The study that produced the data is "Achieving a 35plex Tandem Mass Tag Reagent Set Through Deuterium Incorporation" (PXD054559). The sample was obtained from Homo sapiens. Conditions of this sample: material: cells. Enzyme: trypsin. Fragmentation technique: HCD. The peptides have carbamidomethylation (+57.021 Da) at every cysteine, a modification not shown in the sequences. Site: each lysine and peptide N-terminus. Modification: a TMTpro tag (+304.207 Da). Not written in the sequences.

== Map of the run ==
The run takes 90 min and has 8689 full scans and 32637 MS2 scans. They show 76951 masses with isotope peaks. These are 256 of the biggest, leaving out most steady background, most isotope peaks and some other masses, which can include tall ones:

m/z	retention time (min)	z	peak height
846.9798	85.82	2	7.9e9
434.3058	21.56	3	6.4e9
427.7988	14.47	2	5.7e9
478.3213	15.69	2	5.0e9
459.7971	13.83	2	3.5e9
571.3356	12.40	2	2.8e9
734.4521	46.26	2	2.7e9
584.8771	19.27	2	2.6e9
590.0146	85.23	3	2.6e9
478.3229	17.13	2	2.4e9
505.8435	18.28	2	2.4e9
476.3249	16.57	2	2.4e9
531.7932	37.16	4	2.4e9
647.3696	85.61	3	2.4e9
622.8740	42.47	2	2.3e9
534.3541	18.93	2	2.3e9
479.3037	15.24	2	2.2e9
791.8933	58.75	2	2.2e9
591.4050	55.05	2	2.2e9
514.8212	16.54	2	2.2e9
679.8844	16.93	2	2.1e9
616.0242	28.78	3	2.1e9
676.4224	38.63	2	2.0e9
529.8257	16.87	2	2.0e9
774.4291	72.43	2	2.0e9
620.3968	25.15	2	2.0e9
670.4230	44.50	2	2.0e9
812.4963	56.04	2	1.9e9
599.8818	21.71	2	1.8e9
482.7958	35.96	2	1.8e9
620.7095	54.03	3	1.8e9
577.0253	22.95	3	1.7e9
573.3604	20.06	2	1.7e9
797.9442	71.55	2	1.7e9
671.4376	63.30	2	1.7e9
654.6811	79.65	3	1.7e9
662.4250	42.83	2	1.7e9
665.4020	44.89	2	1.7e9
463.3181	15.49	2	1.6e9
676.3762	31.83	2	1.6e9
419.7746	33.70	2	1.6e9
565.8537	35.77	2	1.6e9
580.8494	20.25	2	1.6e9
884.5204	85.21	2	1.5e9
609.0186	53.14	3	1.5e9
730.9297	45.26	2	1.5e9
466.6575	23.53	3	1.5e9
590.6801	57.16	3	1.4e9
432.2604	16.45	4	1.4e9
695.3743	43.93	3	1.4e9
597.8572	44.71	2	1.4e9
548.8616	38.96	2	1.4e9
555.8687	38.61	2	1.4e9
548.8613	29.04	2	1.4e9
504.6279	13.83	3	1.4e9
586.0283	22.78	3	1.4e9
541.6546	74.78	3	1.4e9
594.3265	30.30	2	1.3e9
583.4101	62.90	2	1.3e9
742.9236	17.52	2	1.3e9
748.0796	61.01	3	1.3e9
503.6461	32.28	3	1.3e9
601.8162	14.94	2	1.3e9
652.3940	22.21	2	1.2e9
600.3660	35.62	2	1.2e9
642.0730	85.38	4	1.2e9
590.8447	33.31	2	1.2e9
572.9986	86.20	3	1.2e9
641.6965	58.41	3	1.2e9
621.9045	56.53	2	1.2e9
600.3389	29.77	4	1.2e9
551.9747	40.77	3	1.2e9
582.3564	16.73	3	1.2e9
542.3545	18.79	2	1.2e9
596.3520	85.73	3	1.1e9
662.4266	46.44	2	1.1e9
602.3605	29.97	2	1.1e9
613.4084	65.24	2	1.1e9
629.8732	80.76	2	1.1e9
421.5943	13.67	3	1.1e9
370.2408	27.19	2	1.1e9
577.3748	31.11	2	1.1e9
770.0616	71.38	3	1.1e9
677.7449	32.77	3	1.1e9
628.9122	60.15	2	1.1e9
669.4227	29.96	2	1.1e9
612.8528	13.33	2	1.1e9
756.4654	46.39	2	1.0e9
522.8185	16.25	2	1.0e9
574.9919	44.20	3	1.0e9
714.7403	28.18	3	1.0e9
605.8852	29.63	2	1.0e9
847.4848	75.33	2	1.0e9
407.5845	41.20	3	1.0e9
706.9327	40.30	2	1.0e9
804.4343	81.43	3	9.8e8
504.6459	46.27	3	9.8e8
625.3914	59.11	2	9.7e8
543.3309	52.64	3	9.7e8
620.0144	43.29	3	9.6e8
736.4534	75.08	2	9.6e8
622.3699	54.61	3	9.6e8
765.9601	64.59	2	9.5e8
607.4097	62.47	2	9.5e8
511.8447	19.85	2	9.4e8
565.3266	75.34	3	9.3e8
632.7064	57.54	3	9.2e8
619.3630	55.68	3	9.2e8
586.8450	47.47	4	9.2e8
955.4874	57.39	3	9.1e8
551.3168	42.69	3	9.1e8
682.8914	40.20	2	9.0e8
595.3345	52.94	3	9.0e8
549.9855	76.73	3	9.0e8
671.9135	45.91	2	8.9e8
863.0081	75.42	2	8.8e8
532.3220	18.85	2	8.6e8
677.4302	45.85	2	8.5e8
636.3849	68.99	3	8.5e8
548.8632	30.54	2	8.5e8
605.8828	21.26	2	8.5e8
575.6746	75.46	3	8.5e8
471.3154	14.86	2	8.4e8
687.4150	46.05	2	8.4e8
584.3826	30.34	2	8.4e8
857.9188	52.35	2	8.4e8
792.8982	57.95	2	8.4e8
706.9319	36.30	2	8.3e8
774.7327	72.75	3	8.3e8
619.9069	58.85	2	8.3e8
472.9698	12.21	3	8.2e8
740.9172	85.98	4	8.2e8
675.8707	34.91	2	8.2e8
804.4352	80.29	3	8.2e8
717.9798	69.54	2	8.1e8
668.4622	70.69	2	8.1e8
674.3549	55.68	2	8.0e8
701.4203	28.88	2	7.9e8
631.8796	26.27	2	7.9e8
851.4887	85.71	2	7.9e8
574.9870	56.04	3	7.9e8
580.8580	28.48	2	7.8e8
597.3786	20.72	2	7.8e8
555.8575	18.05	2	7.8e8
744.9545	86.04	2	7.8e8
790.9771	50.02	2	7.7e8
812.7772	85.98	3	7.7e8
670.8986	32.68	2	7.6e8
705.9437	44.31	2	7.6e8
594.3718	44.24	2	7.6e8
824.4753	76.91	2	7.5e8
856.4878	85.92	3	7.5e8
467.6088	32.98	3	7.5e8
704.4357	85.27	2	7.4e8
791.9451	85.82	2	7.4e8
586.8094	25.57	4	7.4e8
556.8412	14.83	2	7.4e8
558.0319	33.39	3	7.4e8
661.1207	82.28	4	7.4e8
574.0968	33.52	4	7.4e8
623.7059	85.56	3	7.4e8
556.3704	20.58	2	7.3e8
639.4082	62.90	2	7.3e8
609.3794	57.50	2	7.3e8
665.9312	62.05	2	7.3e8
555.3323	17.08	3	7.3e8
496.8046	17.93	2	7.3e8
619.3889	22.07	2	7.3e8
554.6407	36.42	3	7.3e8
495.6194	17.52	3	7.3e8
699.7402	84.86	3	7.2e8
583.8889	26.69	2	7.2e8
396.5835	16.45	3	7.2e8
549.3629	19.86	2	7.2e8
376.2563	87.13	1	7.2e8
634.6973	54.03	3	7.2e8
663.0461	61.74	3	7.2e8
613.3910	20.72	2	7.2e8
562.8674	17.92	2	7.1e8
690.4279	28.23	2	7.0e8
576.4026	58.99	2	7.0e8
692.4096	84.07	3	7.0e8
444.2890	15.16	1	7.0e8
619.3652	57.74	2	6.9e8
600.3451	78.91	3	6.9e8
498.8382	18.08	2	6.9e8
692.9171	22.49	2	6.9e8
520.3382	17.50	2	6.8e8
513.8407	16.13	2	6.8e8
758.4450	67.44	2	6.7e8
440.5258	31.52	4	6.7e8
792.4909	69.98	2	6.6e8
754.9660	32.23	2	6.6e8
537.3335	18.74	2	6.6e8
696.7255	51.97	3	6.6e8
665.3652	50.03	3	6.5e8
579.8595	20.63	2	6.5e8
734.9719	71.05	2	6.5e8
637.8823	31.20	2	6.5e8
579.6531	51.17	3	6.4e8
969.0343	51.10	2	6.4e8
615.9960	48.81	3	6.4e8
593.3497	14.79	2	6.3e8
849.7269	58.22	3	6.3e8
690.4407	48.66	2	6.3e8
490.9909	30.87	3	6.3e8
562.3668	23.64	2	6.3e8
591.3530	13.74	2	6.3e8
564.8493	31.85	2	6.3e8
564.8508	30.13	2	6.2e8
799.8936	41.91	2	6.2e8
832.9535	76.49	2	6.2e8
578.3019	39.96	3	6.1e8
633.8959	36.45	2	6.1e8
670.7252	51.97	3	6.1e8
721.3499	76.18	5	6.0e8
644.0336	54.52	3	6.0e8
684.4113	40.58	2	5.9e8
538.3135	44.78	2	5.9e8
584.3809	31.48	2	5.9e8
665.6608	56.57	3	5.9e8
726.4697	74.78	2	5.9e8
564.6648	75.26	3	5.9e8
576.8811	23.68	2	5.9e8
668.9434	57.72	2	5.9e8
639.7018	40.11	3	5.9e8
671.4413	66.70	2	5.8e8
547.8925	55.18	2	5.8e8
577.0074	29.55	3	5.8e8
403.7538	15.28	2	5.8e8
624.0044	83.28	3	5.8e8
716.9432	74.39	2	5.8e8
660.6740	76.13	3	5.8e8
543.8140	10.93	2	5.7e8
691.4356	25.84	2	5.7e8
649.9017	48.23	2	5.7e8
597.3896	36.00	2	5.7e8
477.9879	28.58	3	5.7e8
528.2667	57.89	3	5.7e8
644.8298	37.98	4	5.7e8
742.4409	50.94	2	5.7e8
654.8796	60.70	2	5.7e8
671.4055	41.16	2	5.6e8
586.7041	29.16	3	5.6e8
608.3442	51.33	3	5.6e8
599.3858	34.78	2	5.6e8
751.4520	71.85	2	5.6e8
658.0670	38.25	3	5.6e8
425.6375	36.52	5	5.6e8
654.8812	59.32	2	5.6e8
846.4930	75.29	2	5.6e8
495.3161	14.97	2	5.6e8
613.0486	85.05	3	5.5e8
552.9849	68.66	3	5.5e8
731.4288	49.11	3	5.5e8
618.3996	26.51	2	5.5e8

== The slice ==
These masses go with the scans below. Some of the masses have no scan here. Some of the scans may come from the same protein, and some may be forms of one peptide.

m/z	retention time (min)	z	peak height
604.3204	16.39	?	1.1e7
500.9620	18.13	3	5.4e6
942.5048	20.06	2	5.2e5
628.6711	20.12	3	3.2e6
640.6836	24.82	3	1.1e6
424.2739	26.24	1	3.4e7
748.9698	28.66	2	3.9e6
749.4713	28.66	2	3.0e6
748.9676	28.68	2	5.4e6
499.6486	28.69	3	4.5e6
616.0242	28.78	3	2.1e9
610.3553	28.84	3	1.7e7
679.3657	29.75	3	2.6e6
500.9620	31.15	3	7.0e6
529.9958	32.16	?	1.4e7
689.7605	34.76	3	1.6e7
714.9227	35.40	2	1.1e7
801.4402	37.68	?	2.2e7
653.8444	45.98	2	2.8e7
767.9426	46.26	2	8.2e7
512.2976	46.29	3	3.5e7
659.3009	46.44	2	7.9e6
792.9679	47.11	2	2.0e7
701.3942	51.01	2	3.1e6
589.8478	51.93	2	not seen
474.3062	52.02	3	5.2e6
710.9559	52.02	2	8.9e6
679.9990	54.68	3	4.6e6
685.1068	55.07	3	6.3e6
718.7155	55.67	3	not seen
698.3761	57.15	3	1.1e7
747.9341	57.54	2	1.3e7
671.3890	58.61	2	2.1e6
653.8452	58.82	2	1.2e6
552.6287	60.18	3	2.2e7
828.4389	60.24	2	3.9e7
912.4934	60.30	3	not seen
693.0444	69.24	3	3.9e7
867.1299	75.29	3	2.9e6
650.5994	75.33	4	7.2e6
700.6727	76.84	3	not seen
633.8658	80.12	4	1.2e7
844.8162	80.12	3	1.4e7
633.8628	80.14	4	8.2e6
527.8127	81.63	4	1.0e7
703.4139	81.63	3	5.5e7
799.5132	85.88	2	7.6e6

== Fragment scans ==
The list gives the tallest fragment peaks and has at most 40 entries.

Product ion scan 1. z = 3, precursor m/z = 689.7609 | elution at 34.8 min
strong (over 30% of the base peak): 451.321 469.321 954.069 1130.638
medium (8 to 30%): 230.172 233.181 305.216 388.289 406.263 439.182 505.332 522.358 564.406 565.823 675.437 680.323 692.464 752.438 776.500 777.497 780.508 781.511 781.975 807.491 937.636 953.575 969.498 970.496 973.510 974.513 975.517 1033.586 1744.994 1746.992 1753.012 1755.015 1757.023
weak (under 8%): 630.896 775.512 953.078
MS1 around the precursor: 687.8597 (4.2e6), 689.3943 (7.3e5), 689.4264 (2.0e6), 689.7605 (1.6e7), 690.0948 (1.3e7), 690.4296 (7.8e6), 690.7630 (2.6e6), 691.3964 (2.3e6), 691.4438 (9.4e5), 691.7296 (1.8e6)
Shortlist:
  TVKPPEDQLK (0.99)
Fragment ions: 1130.64 = y7 | 451.32 = y1 | 469.32 = b3(2+) | 692.46 = y3 | 305.22 = intact tag | 937.64 = b3 | 406.26 = b1 | 1033.59 = y6 | 505.33 = b2 | 565.82 = y7(2+) | 564.41 = y2 | 807.49 = y4 | 752.44 = b8(2+) | 675.44 = y3-NH3 | 439.18 = internal-PPED | 680.32 = internal-PPEDQL | 781.98 = y8(2+) | 630.90 = b6(2+)

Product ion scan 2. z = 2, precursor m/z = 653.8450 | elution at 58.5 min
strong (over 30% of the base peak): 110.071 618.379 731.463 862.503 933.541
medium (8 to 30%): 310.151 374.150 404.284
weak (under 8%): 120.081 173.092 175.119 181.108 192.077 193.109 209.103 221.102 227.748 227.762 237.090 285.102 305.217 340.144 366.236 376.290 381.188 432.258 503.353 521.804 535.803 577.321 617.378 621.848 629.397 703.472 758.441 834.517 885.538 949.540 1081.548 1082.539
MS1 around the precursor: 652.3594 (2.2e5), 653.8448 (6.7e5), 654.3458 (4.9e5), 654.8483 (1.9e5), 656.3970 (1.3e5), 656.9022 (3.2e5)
Shortlist:
  VVDLMAHM[Oxidation]A (0.99)
Fragment ions: 110.07 = immonium H | 731.46 = b4 | 618.38 = b3 | 933.54 = b6 | 862.50 = b5 | 404.28 = b1 | 310.15 = y3-CH4SO | 374.15 = y3 | 209.10 = internal-AH | 173.09 = y2-CH4SO | 181.11 = internal-AH-CO | 237.09 = y2 | 503.35 = b2 | 376.29 = a1 | 621.85 = precursor-CH4SO(2+) | 305.22 = intact tag | 535.80 = b7(2+) | 703.47 = a4 | 285.10 = internal-HM[Oxidation] | 340.14 = internal-MAH | 381.19 = y4-CH4SO

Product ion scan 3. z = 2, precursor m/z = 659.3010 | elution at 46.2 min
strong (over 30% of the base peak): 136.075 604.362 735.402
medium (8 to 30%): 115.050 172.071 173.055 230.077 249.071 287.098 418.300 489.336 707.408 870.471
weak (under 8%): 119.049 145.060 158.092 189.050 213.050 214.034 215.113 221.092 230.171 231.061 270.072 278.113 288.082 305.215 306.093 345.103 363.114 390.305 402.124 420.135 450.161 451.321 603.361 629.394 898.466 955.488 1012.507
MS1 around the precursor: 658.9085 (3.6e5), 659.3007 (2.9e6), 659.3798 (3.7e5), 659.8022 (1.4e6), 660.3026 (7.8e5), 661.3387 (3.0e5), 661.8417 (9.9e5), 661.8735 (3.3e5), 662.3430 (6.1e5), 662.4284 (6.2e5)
Shortlist:
  LADMYGGGDD (0.99)
Fragment ions: 604.36 = b3 | 136.08 = immonium Y | 735.40 = b4 | 249.07 = y2 | 418.30 = b1 | 287.10 = internal-GGGD | 173.06 = internal-GD | 230.08 = internal-GGD | 115.05 = internal-GG | 172.07 = internal-GGG | 489.34 = b2 | 870.47 = a5 | 707.41 = a4 | 390.31 = a1 | 898.47 = b5 | 231.06 = y2-H2O | 305.22 = intact tag | 145.06 = internal-GD-CO | 402.12 = y5-H2O | 221.09 = internal-YG | 288.08 = y3-H2O | 306.09 = y3 | 955.49 = b6 | 363.11 = y4 | 1012.51 = b7 | 420.14 = y5 | 345.10 = y4-H2O | 278.11 = internal-YGG

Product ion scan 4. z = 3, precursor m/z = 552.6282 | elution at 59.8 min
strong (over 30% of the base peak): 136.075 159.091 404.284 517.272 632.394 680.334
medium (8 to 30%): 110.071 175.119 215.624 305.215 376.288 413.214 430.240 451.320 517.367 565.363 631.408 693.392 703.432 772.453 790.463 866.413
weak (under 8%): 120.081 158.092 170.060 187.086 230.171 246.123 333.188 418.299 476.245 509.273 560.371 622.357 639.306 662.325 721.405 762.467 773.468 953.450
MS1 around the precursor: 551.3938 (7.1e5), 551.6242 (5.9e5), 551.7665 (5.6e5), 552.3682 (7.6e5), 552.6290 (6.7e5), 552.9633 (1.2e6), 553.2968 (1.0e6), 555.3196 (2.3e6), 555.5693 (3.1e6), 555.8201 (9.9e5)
Shortlist:
  VLDASWYSPGTR (0.99)
Fragment ions: 159.09 = immonium W | 680.33 = y6 | 632.39 = b3 | 136.08 = immonium Y | 517.27 = y5 | 404.28 = b1 | 430.24 = y4 | 790.46 = b5 | 703.43 = b4 | 772.45 = b5-H2O | 175.12 = y1 | 413.21 = y4-NH3 | 517.37 = b2 | 866.41 = y7 | 215.62 = y4(2+) | 305.22 = intact tag | 376.29 = a1 | 762.47 = a5 | 662.33 = y6-H2O | 953.45 = y8 | 158.09 = y1-NH3 | 333.19 = y3

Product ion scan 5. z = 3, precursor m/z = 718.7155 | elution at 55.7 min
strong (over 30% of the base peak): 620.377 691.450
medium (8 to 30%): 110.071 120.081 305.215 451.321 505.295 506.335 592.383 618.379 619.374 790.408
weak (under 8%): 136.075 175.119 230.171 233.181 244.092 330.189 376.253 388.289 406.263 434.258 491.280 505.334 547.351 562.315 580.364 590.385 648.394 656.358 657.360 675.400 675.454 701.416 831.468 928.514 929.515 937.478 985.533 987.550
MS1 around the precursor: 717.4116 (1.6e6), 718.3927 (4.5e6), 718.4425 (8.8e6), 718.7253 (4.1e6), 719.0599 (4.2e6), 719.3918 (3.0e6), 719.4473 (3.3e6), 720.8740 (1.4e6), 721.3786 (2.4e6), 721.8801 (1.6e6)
Shortlist:
  ADAPMFVMGVNHEK (0.99)
Fragment ions: 120.08 = immonium F | 110.07 = immonium H | 451.32 = y1 | 790.41 = b5 | 305.22 = intact tag | 562.32 = b3 | 580.36 = y2 | 937.48 = b6 | 491.28 = b2 | 831.47 = y4 | 376.25 = b1 | 987.55 = y6

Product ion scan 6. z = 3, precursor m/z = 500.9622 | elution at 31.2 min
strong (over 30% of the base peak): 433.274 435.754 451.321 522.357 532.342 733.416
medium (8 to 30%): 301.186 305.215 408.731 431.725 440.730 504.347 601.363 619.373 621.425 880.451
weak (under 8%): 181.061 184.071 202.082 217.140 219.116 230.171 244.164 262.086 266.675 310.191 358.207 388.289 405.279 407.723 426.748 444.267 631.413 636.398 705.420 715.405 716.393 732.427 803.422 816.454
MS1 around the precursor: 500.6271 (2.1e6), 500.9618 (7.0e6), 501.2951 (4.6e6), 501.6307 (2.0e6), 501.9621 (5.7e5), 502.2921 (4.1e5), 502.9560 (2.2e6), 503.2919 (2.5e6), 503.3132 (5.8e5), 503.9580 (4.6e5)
Shortlist:
  QVSNM[Oxidation]VAK (0.99)
Fragment ions: 522.36 = y2 | 433.27 = b1 | 733.42 = b4 | 451.32 = y1 | 532.34 = b2 | 621.43 = y3 | 619.37 = b3 | 601.36 = b3-H2O | 504.35 = a2 | 880.45 = b5 | 305.22 = intact tag | 715.41 = b4-H2O | 262.09 = internal-NM[Oxidation] | 705.42 = a4 | 816.45 = b5-CH4SO | 202.08 = internal-SN | 405.28 = a1 | 716.39 = b4-NH3 | 184.07 = internal-SN-H2O

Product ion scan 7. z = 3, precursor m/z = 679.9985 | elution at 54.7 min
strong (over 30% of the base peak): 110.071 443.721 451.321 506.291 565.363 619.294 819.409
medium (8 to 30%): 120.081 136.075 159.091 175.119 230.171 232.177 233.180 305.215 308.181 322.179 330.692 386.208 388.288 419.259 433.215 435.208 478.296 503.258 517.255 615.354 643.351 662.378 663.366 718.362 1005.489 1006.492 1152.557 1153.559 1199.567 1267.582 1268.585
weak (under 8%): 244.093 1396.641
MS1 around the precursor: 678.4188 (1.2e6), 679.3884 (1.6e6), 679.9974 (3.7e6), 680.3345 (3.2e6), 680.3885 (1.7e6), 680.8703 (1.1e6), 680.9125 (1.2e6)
Shortlist:
  NSHQDFWTVWSGNR (0.99)
Fragment ions: 443.72 = b5(2+) | 110.07 = immonium H | 819.41 = y7 | 506.29 = b2 | 619.29 = y5 | 305.22 = intact tag | 1006.49 = y8 iso1 | 159.09 = immonium W | 643.35 = b3 | 718.36 = y6 | 1005.49 = y8 | 175.12 = y1 | 433.22 = y4 | 120.08 = immonium F | 386.21 = b4(2+) | 419.26 = b1 | 322.18 = b3(2+) | 517.26 = b6(2+) | 435.21 = b5-NH3(2+) | 1152.56 = y9 | 615.35 = a3 | 1267.58 = y10 | 478.30 = a2 | 244.09 = internal-QD

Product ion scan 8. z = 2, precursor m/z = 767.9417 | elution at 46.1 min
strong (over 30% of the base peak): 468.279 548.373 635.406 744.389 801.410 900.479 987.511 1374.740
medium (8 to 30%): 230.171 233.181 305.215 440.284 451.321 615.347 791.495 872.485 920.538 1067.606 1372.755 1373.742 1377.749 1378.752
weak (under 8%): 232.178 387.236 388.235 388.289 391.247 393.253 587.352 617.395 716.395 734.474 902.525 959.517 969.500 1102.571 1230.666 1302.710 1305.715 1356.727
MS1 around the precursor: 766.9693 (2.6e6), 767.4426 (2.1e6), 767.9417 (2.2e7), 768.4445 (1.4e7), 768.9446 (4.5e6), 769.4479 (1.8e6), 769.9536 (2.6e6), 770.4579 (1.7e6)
Shortlist:
  YFEGVSPK (0.99)
Fragment ions: 548.37 = y2 | 635.41 = y3 | 468.28 = b1 | 900.48 = b5 | 801.41 = b4 | 987.51 = b6 | 744.39 = b3 | 451.32 = y1 | 872.49 = a5 | 440.28 = a1 | 791.50 = y5 | 615.35 = b2 | 305.22 = intact tag | 1067.61 = y7 | 920.54 = y6 | 969.50 = b6-H2O | 587.35 = a2 | 716.40 = a3 | 734.47 = y4 | 617.40 = y3-H2O | 959.52 = a6 | 902.53 = y6-H2O

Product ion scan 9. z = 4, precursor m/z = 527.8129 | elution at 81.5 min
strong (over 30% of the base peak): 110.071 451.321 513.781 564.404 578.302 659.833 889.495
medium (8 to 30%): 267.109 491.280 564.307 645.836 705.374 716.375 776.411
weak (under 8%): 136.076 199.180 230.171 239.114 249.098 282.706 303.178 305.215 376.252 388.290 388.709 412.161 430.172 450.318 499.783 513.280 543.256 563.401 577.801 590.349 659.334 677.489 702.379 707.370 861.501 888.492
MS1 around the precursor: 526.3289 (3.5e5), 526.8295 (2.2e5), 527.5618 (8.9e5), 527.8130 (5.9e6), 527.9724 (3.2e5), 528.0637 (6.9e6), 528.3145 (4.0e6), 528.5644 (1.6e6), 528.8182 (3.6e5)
Shortlist:
  ADVDAIHEYLLLK (0.99)
Fragment ions: 578.30 = b8(2+) | 451.32 = y1 | 889.50 = b6 | 110.07 = immonium H | 513.78 = b7(2+) | 659.83 = b9(2+) | 564.40 = y2 | 776.41 = b5 | 705.37 = b4 | 267.11 = internal-HE | 716.38 = b10(2+) | 491.28 = b2 | 430.17 = internal-HEY | 861.50 = a6 | 136.08 = immonium Y | 282.71 = y2(2+) | 305.22 = intact tag | 412.16 = internal-HEY-H2O | 677.49 = y3 | 707.37 = b10-H2O(2+) | 239.11 = internal-HE-CO | 249.10 = internal-HE-H2O | 376.25 = b1 | 590.35 = b3 | 543.26 = internal-IHEY

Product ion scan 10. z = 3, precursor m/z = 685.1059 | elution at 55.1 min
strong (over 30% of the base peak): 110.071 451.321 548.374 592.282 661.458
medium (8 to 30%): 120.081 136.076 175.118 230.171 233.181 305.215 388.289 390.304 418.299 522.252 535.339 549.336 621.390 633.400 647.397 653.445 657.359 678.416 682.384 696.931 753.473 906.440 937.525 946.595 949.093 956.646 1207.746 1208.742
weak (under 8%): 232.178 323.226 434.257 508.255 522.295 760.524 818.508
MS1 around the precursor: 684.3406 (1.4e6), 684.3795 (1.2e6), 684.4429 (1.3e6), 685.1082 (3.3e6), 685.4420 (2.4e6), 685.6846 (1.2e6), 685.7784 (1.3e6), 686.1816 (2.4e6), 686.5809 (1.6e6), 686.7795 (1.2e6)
Shortlist:
  ICSKPVVLPK (0.99)
Fragment ions: 548.37 = y2 | 451.32 = y1 | 661.46 = y3 | 305.22 = intact tag | 647.40 = b6(2+) | 418.30 = b1 | 696.93 = b7(2+) | 549.34 = b4(2+) | 956.65 = y6 | 753.47 = b8(2+) | 390.30 = a1 | 760.52 = y4 | 818.51 = y9(2+)

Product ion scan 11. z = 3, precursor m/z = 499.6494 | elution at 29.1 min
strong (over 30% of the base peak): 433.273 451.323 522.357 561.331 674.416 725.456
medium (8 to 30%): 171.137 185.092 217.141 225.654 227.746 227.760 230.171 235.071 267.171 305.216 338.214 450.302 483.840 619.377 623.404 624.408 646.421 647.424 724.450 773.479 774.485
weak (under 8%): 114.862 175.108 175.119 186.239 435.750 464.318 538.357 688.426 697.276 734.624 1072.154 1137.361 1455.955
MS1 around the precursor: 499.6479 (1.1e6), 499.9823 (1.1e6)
Shortlist:
  QQLVTTAK (0.99)
Fragment ions: 561.33 = b2 | 451.32 = y1 | 522.36 = y2 | 433.27 = b1 | 674.42 = b3 | 724.45 = y4 | 305.22 = intact tag | 623.40 = y3 | 773.48 = b4 | 646.42 = a3

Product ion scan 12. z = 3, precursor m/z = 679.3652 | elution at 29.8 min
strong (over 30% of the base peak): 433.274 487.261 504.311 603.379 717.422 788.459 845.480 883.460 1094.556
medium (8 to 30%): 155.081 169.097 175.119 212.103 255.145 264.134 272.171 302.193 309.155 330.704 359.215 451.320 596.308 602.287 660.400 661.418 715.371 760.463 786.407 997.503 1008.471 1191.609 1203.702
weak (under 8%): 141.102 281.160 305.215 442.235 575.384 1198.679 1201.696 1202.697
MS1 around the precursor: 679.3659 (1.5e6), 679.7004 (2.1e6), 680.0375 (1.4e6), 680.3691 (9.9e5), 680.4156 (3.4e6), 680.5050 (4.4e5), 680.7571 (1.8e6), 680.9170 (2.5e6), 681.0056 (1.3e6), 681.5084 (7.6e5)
Shortlist:
  QAVGGAGPPNPAIN[Deamidated]GSAPR (0.99)
Fragment ions: 845.48 = b7 | 883.46 = y9 | 487.26 = y5 | 1094.56 = y11 | 717.42 = b5 | 504.31 = b2 | 788.46 = b6 | 603.38 = b3 | 433.27 = b1 | 596.31 = y12(2+) | 602.29 = y6 | 309.16 = internal-PPN | 715.37 = y7 | 255.15 = y2-NH3 | 212.10 = internal-PN | 660.40 = b4 | 272.17 = y2 | 997.50 = y10 | 155.08 = internal-GP | 169.10 = internal-PA | 760.46 = a6 | 786.41 = y8 | 1191.61 = y12 | 175.12 = y1 | 141.10 = internal-PA-CO | 442.24 = y9(2+) | 305.22 = intact tag | 575.38 = a3

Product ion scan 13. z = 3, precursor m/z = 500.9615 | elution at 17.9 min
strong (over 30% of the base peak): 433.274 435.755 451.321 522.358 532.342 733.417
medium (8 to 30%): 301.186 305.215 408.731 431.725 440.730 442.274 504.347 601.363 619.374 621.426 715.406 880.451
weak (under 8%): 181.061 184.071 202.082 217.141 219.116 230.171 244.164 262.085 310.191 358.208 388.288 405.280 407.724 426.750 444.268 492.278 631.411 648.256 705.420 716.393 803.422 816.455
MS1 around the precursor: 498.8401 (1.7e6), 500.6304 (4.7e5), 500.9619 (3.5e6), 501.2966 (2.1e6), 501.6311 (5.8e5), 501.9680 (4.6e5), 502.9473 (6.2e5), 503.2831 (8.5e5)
Same precursor as scan 6, but 13 min earlier. The peaks in common include that scan's b1, b2, b3, b4, b5, y1, y2 and y3.
Shortlist:
  QVSNM[Oxidation]VAK (0.99)
Fragment ions: 522.36 = y2 | 433.27 = b1 | 733.42 = b4 | 451.32 = y1 | 532.34 = b2 | 621.43 = y3 | 619.37 = b3 | 601.36 = b3-H2O | 305.22 = intact tag | 504.35 = a2 | 880.45 = b5 | 715.41 = b4-H2O | 262.09 = internal-NM[Oxidation] | 405.28 = a1 | 202.08 = internal-SN | 705.42 = a4 | 816.46 = b5-CH4SO | 184.07 = internal-SN-H2O | 716.39 = b4-NH3

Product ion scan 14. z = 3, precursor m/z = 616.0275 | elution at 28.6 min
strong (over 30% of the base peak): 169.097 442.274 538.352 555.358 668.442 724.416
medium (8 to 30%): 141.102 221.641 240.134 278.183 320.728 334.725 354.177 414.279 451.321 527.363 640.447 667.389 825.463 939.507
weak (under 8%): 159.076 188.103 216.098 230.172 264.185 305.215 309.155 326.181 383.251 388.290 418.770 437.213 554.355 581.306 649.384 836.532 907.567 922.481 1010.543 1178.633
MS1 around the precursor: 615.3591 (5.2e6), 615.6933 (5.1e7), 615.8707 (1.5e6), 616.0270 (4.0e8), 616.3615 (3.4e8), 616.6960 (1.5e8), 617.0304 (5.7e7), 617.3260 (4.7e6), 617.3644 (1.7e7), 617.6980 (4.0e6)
Shortlist:
  HLIPAANTGESK (0.99)
Fragment ions: 555.36 = b2 | 668.44 = b3 | 442.27 = b1 | 538.35 = y2 | 724.42 = y4 | 169.10 = internal-PA | 240.13 = internal-PAA | 141.10 = internal-PA-CO | 451.32 = y1 | 640.45 = a3 | 278.18 = b2(2+) | 354.18 = internal-PAAN | 825.46 = y5 | 667.39 = y3 | 414.28 = a1 | 334.73 = b3(2+) | 527.36 = a2 | 939.51 = y6 | 221.64 = b1(2+) | 418.77 = b5(2+) | 305.22 = intact tag | 216.10 = internal-NT | 383.25 = b4(2+) | 836.53 = b5 | 1010.54 = y7 | 159.08 = internal-TG | 922.48 = y6-NH3 | 1178.63 = y9 | 649.38 = y3-H2O | 907.57 = b6 | 581.31 = y9-NH3(2+) | 188.10 = internal-NT-CO

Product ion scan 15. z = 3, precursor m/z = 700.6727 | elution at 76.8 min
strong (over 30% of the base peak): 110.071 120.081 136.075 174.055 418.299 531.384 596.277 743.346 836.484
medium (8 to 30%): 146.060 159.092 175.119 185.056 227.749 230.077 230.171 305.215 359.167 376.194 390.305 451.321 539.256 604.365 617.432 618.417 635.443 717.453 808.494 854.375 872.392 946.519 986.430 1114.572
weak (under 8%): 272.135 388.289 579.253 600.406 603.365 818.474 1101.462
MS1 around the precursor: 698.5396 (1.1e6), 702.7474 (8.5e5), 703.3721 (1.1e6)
Shortlist:
  LISW[Dioxidation]YDNEFGYSNR (0.90)
Fragment ions: 136.08 = immonium Y | 596.28 = y5 | 418.30 = b1 | 743.35 = y6 | 531.38 = b2 | 120.08 = immonium F | 836.48 = b4 | 175.12 = y1 | 159.09 = immonium W | 618.42 = b3 | 376.19 = y3 | 305.22 = intact tag | 539.26 = y4 | 986.43 = y8 | 872.39 = y7 | 1114.57 = b6 | 230.08 = internal-DN | 390.31 = a1 | 854.38 = y7-H2O | 359.17 = y3-NH3 | 818.47 = b4-H2O | 600.41 = b3-H2O | 272.14 = y2-NH3 | 1101.46 = y9 | 579.25 = y5-NH3

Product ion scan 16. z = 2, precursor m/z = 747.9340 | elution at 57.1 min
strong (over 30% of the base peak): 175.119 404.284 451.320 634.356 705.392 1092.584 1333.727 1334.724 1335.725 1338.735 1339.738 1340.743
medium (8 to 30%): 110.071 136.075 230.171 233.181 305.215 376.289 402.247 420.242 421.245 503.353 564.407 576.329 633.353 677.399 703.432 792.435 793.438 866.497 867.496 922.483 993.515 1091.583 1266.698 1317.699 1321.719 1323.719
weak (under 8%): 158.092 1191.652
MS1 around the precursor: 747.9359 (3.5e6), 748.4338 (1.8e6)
Shortlist:
  VVAEYLNGAVR (0.99)
Fragment ions: 175.12 = y1 | 404.28 = b1 | 305.22 = intact tag | 703.43 = b4 | 136.08 = immonium Y | 376.29 = a1 | 792.44 = y7 | 866.50 = b5 | 503.35 = b2 | 1091.58 = y10 | 402.25 = y4 | 158.09 = y1-NH3

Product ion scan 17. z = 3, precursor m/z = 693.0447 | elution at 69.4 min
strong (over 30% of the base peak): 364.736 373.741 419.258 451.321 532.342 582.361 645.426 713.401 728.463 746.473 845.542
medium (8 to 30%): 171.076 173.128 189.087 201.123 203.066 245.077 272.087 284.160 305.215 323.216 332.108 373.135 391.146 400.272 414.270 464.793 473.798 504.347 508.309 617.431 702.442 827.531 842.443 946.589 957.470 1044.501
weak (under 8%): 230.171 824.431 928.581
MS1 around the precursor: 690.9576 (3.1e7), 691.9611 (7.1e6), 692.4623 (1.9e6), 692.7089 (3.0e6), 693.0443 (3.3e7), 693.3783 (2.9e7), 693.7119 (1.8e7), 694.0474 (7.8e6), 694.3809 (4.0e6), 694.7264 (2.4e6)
Shortlist:
  NLLTVTSSDEMMK (0.99)
Fragment ions: 451.32 = y1 | 582.36 = y2 | 746.47 = b4 | 645.43 = b3 | 532.34 = b2 | 728.46 = b4-H2O | 845.54 = b5 | 713.40 = y3 | 419.26 = b1 | 827.53 = b5-H2O | 946.59 = b6 | 245.08 = internal-DE | 842.44 = y4 | 201.12 = internal-TV | 173.13 = internal-TV-CO | 957.47 = y5 | 189.09 = internal-TS | 391.15 = internal-TSSD | 504.35 = a2 | 332.11 = internal-SDE | 203.07 = internal-SD | 171.08 = internal-TS-H2O | 305.22 = intact tag | 617.43 = a3 | 1044.50 = y6 | 824.43 = y4-H2O | 928.58 = b6-H2O

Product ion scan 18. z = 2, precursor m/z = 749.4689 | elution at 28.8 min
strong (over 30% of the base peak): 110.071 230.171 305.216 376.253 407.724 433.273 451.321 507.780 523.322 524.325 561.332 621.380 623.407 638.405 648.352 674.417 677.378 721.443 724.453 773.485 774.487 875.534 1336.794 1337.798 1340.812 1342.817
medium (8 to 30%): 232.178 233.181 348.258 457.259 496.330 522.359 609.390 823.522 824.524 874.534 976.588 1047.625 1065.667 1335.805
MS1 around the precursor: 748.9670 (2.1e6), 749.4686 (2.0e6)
Shortlist:
  QQLVTTAK via the M+1 peak (0.99)
Fragment ions: 524.33 = y7-NH3(2+) | 724.45 = y4 | 774.49 = b4 iso1 | 561.33 = b2 | 433.27 = b1 | 674.42 = b3 | 451.32 = y1 | 305.22 = intact tag | 773.49 = b4 | 875.53 = b5 iso1 | 623.41 = y3 | 824.52 = y5 iso1 | 522.36 = y2 | 823.52 = y5 | 874.53 = b5

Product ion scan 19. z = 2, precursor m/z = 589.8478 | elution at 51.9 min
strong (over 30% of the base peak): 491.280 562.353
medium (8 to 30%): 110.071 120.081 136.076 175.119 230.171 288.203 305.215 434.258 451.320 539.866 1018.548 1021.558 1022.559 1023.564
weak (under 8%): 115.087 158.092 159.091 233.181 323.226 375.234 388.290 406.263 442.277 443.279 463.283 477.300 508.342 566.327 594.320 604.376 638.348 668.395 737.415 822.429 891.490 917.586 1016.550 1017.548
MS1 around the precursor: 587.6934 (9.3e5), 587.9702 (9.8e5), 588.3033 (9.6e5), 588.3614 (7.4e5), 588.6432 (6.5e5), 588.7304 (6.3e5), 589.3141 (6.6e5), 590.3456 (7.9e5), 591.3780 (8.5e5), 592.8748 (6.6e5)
Shortlist:
  WLAESIR (0.55)
  WLAESLR (0.10)
Leucine and isoleucine cannot be told apart here.
Fragment ions under the best match: 175.12 = y1 | 305.22 = intact tag | 288.20 = y2 | 158.09 = y1-NH3 | 159.09 = immonium W | 891.49 = b5 | 375.23 = y3 | 604.38 = b2

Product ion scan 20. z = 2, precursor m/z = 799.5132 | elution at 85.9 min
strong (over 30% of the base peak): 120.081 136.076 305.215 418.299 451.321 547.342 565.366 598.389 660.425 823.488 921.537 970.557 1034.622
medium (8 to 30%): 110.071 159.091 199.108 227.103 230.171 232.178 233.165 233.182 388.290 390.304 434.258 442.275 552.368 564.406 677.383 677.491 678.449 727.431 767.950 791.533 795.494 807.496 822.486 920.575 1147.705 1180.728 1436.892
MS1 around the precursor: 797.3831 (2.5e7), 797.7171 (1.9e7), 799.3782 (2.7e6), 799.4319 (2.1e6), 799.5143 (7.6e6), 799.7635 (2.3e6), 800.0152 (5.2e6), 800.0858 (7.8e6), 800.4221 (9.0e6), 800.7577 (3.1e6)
Shortlist:
  LFLENLIK (0.99)
Fragment ions: 120.08 = immonium F | 451.32 = y1 | 418.30 = b1 | 921.54 = b5 | 565.37 = b2 | 305.22 = intact tag | 1034.62 = b6 | 807.50 = b4 | 564.41 = y2 | 678.45 = b3 | 390.30 = a1 | 1147.71 = b7 | 791.53 = y4 | 677.49 = y3 | 920.58 = y5 | 1180.73 = y7

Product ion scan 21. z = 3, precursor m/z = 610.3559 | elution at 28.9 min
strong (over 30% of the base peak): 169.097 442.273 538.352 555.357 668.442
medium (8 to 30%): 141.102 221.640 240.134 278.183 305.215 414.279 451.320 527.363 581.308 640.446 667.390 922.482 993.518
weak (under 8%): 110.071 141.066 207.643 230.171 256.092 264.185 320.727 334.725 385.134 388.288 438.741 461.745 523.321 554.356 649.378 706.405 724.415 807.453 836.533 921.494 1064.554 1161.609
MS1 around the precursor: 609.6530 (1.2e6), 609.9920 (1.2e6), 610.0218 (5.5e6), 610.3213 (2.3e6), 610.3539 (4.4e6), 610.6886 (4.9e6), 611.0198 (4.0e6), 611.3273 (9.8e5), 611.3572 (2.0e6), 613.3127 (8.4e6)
Shortlist:
  HLIPAAN[Ammonia-loss]TGESK (0.40)
Fragment ions: 442.27 = b1 | 555.36 = b2 | 668.44 = b3 | 538.35 = y2 | 169.10 = internal-PA | 141.10 = internal-PA-CO | 451.32 = y1 | 414.28 = a1 | 240.13 = internal-PAA | 922.48 = y6 | 640.45 = a3 | 527.36 = a2 | 278.18 = b2(2+) | 993.52 = y7 | 221.64 = b1(2+) | 305.22 = intact tag | 581.31 = y9(2+) | 667.39 = y3 | 334.73 = b3(2+) | 1161.61 = y9 | 724.42 = y4 | 110.07 = immonium H | 1064.55 = y8 | 706.41 = y4-H2O | 461.75 = y6(2+) | 807.45 = y5-H2O | 385.13 = internal-N[Ammonia-loss]TGE | 256.09 = internal-N[Ammonia-loss]TG | 836.53 = b5

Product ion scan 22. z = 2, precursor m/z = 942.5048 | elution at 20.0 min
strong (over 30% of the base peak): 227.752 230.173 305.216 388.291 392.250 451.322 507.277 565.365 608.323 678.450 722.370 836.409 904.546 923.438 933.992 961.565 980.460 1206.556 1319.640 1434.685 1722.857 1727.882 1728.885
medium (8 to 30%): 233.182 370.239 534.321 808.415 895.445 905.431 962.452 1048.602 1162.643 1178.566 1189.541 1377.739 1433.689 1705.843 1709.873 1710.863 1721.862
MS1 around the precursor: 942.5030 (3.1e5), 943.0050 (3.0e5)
Shortlist:
  SDTNNSGPEINK (0.99)
Fragment ions: 451.32 = y1 | 565.37 = y2 | 507.28 = b2 | 923.44 = b6 | 305.22 = intact tag | 1206.56 = b9 | 961.57 = y6 | 904.55 = y5 | 933.99 = precursor-NH3(2+) | 836.41 = b5 | 722.37 = b4 | 678.45 = y3 | 1319.64 = b10 | 980.46 = b7 | 392.25 = b1 | 608.32 = b3 | 1048.60 = y7 | 1377.74 = y10 | 895.45 = a6 | 808.42 = a5 | 962.45 = b7-H2O | 1162.64 = y8 | 1189.54 = b9-NH3 | 1433.69 = b11 | 905.43 = b6-H2O | 1178.57 = a9

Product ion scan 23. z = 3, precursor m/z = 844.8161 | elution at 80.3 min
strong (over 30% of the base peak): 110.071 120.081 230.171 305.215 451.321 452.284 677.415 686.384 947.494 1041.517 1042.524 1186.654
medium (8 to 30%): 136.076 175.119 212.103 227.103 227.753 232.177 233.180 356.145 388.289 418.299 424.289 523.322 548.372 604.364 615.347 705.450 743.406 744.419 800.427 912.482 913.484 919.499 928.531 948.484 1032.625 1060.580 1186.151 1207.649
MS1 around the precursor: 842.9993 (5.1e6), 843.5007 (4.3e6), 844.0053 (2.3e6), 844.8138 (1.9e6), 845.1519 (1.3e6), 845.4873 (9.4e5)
Shortlist:
  FYQGFLFSEKPEK (0.99)
Fragment ions: 677.42 = y3 | 305.22 = intact tag | 451.32 = y1 | 452.28 = b1 | 120.08 = immonium F | 947.49 = b5 | 743.41 = b3 | 800.43 = b4 | 136.08 = immonium Y | 1060.58 = b6 | 615.35 = b2 | 424.29 = a1 | 919.50 = a5 | 1207.65 = b7 | 227.10 = internal-PE

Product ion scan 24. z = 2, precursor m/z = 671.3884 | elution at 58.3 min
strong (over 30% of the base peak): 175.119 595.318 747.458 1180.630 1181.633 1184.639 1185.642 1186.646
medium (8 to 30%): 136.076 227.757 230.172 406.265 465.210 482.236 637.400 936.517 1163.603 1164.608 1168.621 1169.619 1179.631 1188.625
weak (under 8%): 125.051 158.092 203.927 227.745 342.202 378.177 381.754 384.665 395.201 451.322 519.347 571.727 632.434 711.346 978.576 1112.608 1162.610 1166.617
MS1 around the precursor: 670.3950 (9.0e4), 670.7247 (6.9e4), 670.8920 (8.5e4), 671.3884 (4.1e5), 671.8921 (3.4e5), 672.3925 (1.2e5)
Shortlist:
  TLLDISGYR (0.99)
Fragment ions: 595.32 = y5 | 747.46 = b4 | 175.12 = y1 | 136.08 = immonium Y | 406.27 = b1 | 482.24 = y4 | 465.21 = y4-NH3 | 936.52 = y8 | 378.18 = y3-NH3 | 342.20 = internal-LLD | 632.43 = b3 | 519.35 = b2 | 395.20 = y3 | 158.09 = y1-NH3

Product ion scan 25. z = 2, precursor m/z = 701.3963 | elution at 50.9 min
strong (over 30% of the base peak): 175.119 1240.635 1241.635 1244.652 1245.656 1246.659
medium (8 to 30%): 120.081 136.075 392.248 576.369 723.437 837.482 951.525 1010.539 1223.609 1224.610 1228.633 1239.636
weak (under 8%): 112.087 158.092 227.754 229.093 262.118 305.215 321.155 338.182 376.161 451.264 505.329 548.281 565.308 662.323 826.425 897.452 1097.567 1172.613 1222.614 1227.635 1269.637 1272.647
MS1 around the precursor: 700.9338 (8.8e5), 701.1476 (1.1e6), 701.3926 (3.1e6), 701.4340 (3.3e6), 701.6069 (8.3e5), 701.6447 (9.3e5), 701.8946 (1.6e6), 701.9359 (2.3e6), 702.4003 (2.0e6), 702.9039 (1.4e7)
Shortlist:
  SLAFNNIYR (0.99)
Fragment ions: 175.12 = y1 | 576.37 = b3 | 951.53 = b6 | 120.08 = immonium F | 723.44 = b4 | 392.25 = b1 | 837.48 = b5 | 1010.54 = y8 | 136.08 = immonium Y | 321.16 = y2-NH3 | 505.33 = b2 | 158.09 = y1-NH3 | 897.45 = y7 | 338.18 = y2 | 662.32 = y5-NH3 | 376.16 = internal-FNN | 565.31 = y4 | 548.28 = y4-NH3 | 112.09 = immonium R-NH3 | 826.43 = y6 | 305.22 = intact tag | 451.26 = y3

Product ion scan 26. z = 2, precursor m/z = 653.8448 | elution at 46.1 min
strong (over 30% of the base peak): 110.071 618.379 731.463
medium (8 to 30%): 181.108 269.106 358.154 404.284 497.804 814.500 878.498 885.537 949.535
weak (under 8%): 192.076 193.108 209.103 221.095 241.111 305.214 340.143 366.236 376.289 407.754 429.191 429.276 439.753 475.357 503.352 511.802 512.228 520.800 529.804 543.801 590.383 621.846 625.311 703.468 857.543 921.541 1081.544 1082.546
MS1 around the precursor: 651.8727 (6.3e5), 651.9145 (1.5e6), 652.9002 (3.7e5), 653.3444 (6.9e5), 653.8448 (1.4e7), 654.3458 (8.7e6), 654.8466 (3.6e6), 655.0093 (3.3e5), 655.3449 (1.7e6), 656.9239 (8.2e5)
The same precursor as scan 2, but 12 min earlier. A modification may sit on another residue here, which would move the fragments between the two sites. Recurring here: that scan's b1, b2, b3 and b4.
Shortlist:
  VVDLM[Oxidation]AHMA (0.99)
Fragment ions: 110.07 = immonium H | 618.38 = b3 | 731.46 = b4 | 885.54 = b6-CH4SO | 814.50 = b5-CH4SO | 878.50 = b5 | 949.54 = b6 | 358.15 = y3 | 181.11 = internal-AH-CO | 404.28 = b1 | 269.11 = internal-HM | 503.35 = b2 | 209.10 = internal-AH | 376.29 = a1 | 621.85 = precursor-CH4SO(2+) | 703.47 = a4 | 429.19 = y4 | 221.10 = y2 | 921.54 = a6 | 241.11 = internal-HM-CO | 340.14 = y3-H2O | 543.80 = b7(2+) | 625.31 = y6-CH4SO | 590.38 = a3 | 305.21 = intact tag | 475.36 = a2 | 512.23 = y5-CH4SO

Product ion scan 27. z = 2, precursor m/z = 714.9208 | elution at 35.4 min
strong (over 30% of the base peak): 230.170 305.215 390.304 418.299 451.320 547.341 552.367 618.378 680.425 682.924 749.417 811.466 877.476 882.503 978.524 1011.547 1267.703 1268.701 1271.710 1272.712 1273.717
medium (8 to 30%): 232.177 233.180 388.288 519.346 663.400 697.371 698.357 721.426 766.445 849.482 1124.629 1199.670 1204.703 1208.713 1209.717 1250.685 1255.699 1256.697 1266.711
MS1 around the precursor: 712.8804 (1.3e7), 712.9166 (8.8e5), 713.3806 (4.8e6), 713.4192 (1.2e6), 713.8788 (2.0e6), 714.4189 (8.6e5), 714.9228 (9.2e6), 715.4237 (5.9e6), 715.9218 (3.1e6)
Shortlist:
  LEAMQTK (0.99)
Fragment ions: 618.38 = b3 | 547.34 = b2 | 418.30 = b1 | 451.32 = y1 | 552.37 = y2 | 749.42 = b4 | 877.48 = b5 | 305.22 = intact tag | 390.30 = a1 | 680.43 = y3 | 811.47 = y4 | 882.50 = y5 | 1011.55 = y6 | 978.52 = b6 | 849.48 = a5 | 663.40 = y3-NH3 | 519.35 = a2 | 721.43 = a4

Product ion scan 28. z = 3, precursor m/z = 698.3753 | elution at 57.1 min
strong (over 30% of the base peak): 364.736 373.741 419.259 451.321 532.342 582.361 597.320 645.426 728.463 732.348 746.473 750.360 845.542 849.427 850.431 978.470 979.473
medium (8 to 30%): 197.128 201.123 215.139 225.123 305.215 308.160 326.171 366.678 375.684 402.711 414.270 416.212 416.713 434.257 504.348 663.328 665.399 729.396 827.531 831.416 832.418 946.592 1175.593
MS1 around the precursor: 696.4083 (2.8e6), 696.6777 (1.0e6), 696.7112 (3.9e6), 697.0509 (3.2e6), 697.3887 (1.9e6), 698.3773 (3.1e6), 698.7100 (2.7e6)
Compared with scan 17, the neutral mass is about 15.99 Da heavier. Recurring here: that scan's b1, b2, b3, b4, b5, b6, y1 and y2. Shifted by that mass: scan 17's y3 to 729.40.
Shortlist:
  NLLTVTSSDEM[Oxidation]MK (0.98)
Fragment ions: 451.32 = y1 | 746.47 = b4 | 532.34 = b2 | 645.43 = b3 | 728.46 = b4-H2O | 582.36 = y2 | 419.26 = b1 | 845.54 = b5 | 665.40 = y3-CH4SO | 827.53 = b5-H2O | 197.13 = internal-LT-H2O | 729.40 = y3 | 215.14 = internal-LT | 305.22 = intact tag | 946.59 = b6 | 504.35 = a2 | 201.12 = internal-TV

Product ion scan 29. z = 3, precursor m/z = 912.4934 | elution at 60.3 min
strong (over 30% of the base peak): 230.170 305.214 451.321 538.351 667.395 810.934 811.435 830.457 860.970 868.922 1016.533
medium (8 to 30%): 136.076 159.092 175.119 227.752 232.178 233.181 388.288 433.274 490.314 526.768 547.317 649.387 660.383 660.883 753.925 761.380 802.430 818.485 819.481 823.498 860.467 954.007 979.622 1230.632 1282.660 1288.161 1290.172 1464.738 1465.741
Shortlist:
  QNKPENWDVWYESK (0.99)
Fragment ions: 811.44 = b8(2+) iso1 | 810.93 = b8(2+) | 830.46 = y4 | 667.40 = y3 | 451.32 = y1 | 538.35 = y2 | 1016.53 = y5 | 305.21 = intact tag | 490.31 = b3(2+) | 433.27 = b1 | 547.32 = b2 | 860.47 = b9(2+) | 979.62 = b3 | 159.09 = immonium W | 136.08 = immonium Y | 660.88 = b6(2+) iso1 | 660.38 = b6(2+) | 1230.63 = y7 | 649.39 = y3-H2O | 802.43 = b8-NH3(2+)

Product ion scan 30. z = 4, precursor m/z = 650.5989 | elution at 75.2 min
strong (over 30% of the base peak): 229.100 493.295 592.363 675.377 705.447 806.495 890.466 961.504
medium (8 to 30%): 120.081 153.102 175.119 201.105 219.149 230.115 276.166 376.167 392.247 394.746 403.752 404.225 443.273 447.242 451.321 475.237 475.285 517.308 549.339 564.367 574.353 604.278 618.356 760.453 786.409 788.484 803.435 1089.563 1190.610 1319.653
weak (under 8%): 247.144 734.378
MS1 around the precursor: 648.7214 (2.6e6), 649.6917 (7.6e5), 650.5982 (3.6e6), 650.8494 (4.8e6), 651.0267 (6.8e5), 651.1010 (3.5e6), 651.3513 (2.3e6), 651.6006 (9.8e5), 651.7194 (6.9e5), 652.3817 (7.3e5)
Shortlist:
  STVLTPMFVETQASQGTLQTR (0.99)
Fragment ions: 592.36 = b3 | 675.38 = y6 | 705.45 = b4 | 806.50 = b5 | 890.47 = y8 | 493.30 = b2 | 961.50 = y9 | 229.10 = internal-PM | 120.08 = immonium F | 376.17 = internal-PMF | 803.44 = y7 | 201.11 = internal-PM-CO | 788.48 = b5-H2O | 1190.61 = y11 | 564.37 = a3 | 1319.65 = y12 | 175.12 = y1 | 517.31 = y4 | 604.28 = internal-PMFVE | 618.36 = y5 | 475.24 = internal-PMFV | 404.23 = y3 | 219.15 = internal-FV-CO | 786.41 = y7-NH3 | 1089.56 = y10 | 475.29 = b2-H2O | 276.17 = y2 | 574.35 = b3-H2O | 392.25 = b1 | 230.12 = internal-TQ | 247.14 = internal-FV

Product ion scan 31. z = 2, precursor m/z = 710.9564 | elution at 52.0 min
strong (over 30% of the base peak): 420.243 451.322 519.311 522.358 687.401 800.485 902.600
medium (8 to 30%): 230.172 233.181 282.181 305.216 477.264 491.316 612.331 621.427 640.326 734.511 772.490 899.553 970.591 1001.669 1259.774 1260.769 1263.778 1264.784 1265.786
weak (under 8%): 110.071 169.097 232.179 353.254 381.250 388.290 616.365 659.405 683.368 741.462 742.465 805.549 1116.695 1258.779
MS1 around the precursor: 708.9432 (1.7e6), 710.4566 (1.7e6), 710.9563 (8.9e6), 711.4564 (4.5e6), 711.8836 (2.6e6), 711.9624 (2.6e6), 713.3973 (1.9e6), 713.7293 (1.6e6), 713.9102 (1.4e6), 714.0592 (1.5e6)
Shortlist:
  DVPALVAK (0.99)
Fragment ions: 420.24 = b1 | 902.60 = y6 | 519.31 = b2 | 522.36 = y2 | 800.49 = b5 | 451.32 = y1 | 687.40 = b4 | 899.55 = b6 | 621.43 = y3 | 491.32 = a2 | 734.51 = y4 | 305.22 = intact tag | 1001.67 = y7 | 282.18 = internal-PAL | 970.59 = b7 | 772.49 = a5 | 381.25 = internal-VPAL | 169.10 = internal-PA | 659.41 = a4 | 616.37 = b3 | 805.55 = y5

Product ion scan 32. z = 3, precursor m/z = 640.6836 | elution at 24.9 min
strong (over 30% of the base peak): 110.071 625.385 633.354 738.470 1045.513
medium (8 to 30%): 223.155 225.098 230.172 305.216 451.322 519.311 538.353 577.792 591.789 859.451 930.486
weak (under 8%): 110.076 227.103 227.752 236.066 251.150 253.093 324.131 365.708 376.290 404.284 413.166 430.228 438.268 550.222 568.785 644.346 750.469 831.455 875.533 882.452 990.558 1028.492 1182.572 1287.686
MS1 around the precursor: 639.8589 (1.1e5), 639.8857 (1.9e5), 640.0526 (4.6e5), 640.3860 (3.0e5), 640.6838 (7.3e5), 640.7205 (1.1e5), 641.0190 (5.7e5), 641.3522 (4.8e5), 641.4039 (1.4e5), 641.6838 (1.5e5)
Shortlist:
  VDNPEADHLSSK (0.99)
Fragment ions: 110.07 = immonium H | 625.39 = y3 | 1045.51 = b7 | 633.35 = b3 | 738.47 = y4 | 519.31 = b2 | 538.35 = y2 | 451.32 = y1 | 591.79 = b8(2+) | 859.45 = b5 | 225.10 = internal-DH-CO | 930.49 = b6 | 223.16 = internal-HL-CO | 305.22 = intact tag | 251.15 = internal-HL | 404.28 = b1 | 253.09 = internal-DH | 875.53 = y5 | 324.13 = internal-ADH | 413.17 = internal-PEAD | 990.56 = y6 | 438.27 = y5(2+) | 227.10 = internal-PE | 376.29 = a1 | 644.35 = y9(2+) | 831.46 = a5 | 1287.69 = y9 | 1028.49 = b7-NH3 | 1182.57 = b8

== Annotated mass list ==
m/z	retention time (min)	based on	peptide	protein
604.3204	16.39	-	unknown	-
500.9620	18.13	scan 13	QVSNM[Oxidation]VAK	PRKDC
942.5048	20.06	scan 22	SDTNNSGPEINK	HELZ
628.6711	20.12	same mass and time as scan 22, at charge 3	SDTNNSGPEINK	HELZ
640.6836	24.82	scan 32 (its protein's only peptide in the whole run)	VDNPEADHLSSK	MGA (rests on one peptide)
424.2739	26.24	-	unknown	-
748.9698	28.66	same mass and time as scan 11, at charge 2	QQLVTTAK	HELZ
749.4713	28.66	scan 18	QQLVTTAK via the M+1 peak	HELZ
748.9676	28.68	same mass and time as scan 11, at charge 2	QQLVTTAK	HELZ
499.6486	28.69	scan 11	QQLVTTAK	HELZ
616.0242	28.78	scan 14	HLIPAANTGESK	YWHAE
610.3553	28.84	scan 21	HLIPAAN[Ammonia-loss]TGESK (only a guess)	YWHAE, if the peptide is right
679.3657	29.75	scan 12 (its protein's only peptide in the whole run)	QAVGGAGPPNPAIN[Deamidated]GSAPR	SHC1 (rests on one peptide)
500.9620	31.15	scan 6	QVSNM[Oxidation]VAK	PRKDC
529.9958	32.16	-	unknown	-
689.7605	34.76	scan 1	TVKPPEDQLK	HELZ
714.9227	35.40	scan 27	LEAMQTK	DDX41
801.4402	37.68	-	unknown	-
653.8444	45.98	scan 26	VVDLM[Oxidation]AHMA	GAPDH
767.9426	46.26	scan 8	YFEGVSPK	PRKDC
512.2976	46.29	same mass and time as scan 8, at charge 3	YFEGVSPK	PRKDC
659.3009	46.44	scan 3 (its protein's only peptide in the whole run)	LADMYGGGDD	CDH2 (rests on one peptide)
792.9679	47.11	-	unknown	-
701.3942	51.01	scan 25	SLAFNNIYR	PRKDC
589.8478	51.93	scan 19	WLAESIR (uncertain)	TST (or a close relative), if the peptide is right
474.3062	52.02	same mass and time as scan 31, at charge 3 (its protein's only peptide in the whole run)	DVPALVAK	PTCD2 (rests on one peptide)
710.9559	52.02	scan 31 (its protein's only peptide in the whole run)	DVPALVAK	PTCD2 (rests on one peptide)
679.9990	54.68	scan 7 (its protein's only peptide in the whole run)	NSHQDFWTVWSGNR	PRAME (rests on one peptide)
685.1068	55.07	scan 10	ICSKPVVLPK	PRKDC
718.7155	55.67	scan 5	ADAPMFVMGVNHEK	GAPDH
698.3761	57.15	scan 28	NLLTVTSSDEM[Oxidation]MK	PRKDC
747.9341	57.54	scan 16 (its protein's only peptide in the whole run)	VVAEYLNGAVR	MRPL43 (rests on one peptide)
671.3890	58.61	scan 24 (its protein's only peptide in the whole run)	TLLDISGYR	SAMD4A (rests on one peptide)
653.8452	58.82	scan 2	VVDLMAHM[Oxidation]A	GAPDH
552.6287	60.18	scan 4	VLDASWYSPGTR	TST
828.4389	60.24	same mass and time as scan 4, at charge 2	VLDASWYSPGTR	TST
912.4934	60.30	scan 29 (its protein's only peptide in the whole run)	QNKPENWDVWYESK	DIPK2A (rests on one peptide)
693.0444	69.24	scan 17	NLLTVTSSDEMMK	PRKDC
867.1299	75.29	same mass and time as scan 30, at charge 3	STVLTPMFVETQASQGTLQTR	PRKDC
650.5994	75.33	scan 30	STVLTPMFVETQASQGTLQTR	PRKDC
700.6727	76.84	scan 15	LISW[Dioxidation]YDNEFGYSNR	GAPDH
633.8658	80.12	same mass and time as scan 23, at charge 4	FYQGFLFSEKPEK	PRKDC
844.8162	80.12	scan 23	FYQGFLFSEKPEK	PRKDC
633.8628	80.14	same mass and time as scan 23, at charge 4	FYQGFLFSEKPEK	PRKDC
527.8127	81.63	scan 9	ADVDAIHEYLLLK	DDX41
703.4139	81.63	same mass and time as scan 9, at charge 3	ADVDAIHEYLLLK	DDX41
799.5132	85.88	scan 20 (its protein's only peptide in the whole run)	LFLENLIK	DGAT1 (rests on one peptide)

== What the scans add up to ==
- Scans 1, 11, 18 and 22: 3 peptides of Probable helicase with zinc finger domain (HELZ, P42694). These scans cover residues 397-404, 1282-1293 and 1836-1845 of its 1942 residues.
- Scans 2, 5, 15 and 26: 3 peptides of Glyceraldehyde-3-phosphate dehydrogenase (GAPDH, P04406). These scans cover residues 126-139 and 310-332 of its 335 residues.
- Scans 6, 8, 10, 13, 17, 23, 25, 28 and 30: 7 peptides of DNA-dependent protein kinase catalytic subunit (PRKDC, P78527). These scans cover residues 322-329, 490-499, 682-689, 869-881, 1079-1087, 1961-1973 and 2599-2619 of its 4128 residues.
- Scans 9 and 27: 2 peptides of Probable ATP-dependent RNA helicase DDX41 (DDX41, Q9UJV9). These scans cover residues 443-455 and 598-604 of its 622 residues.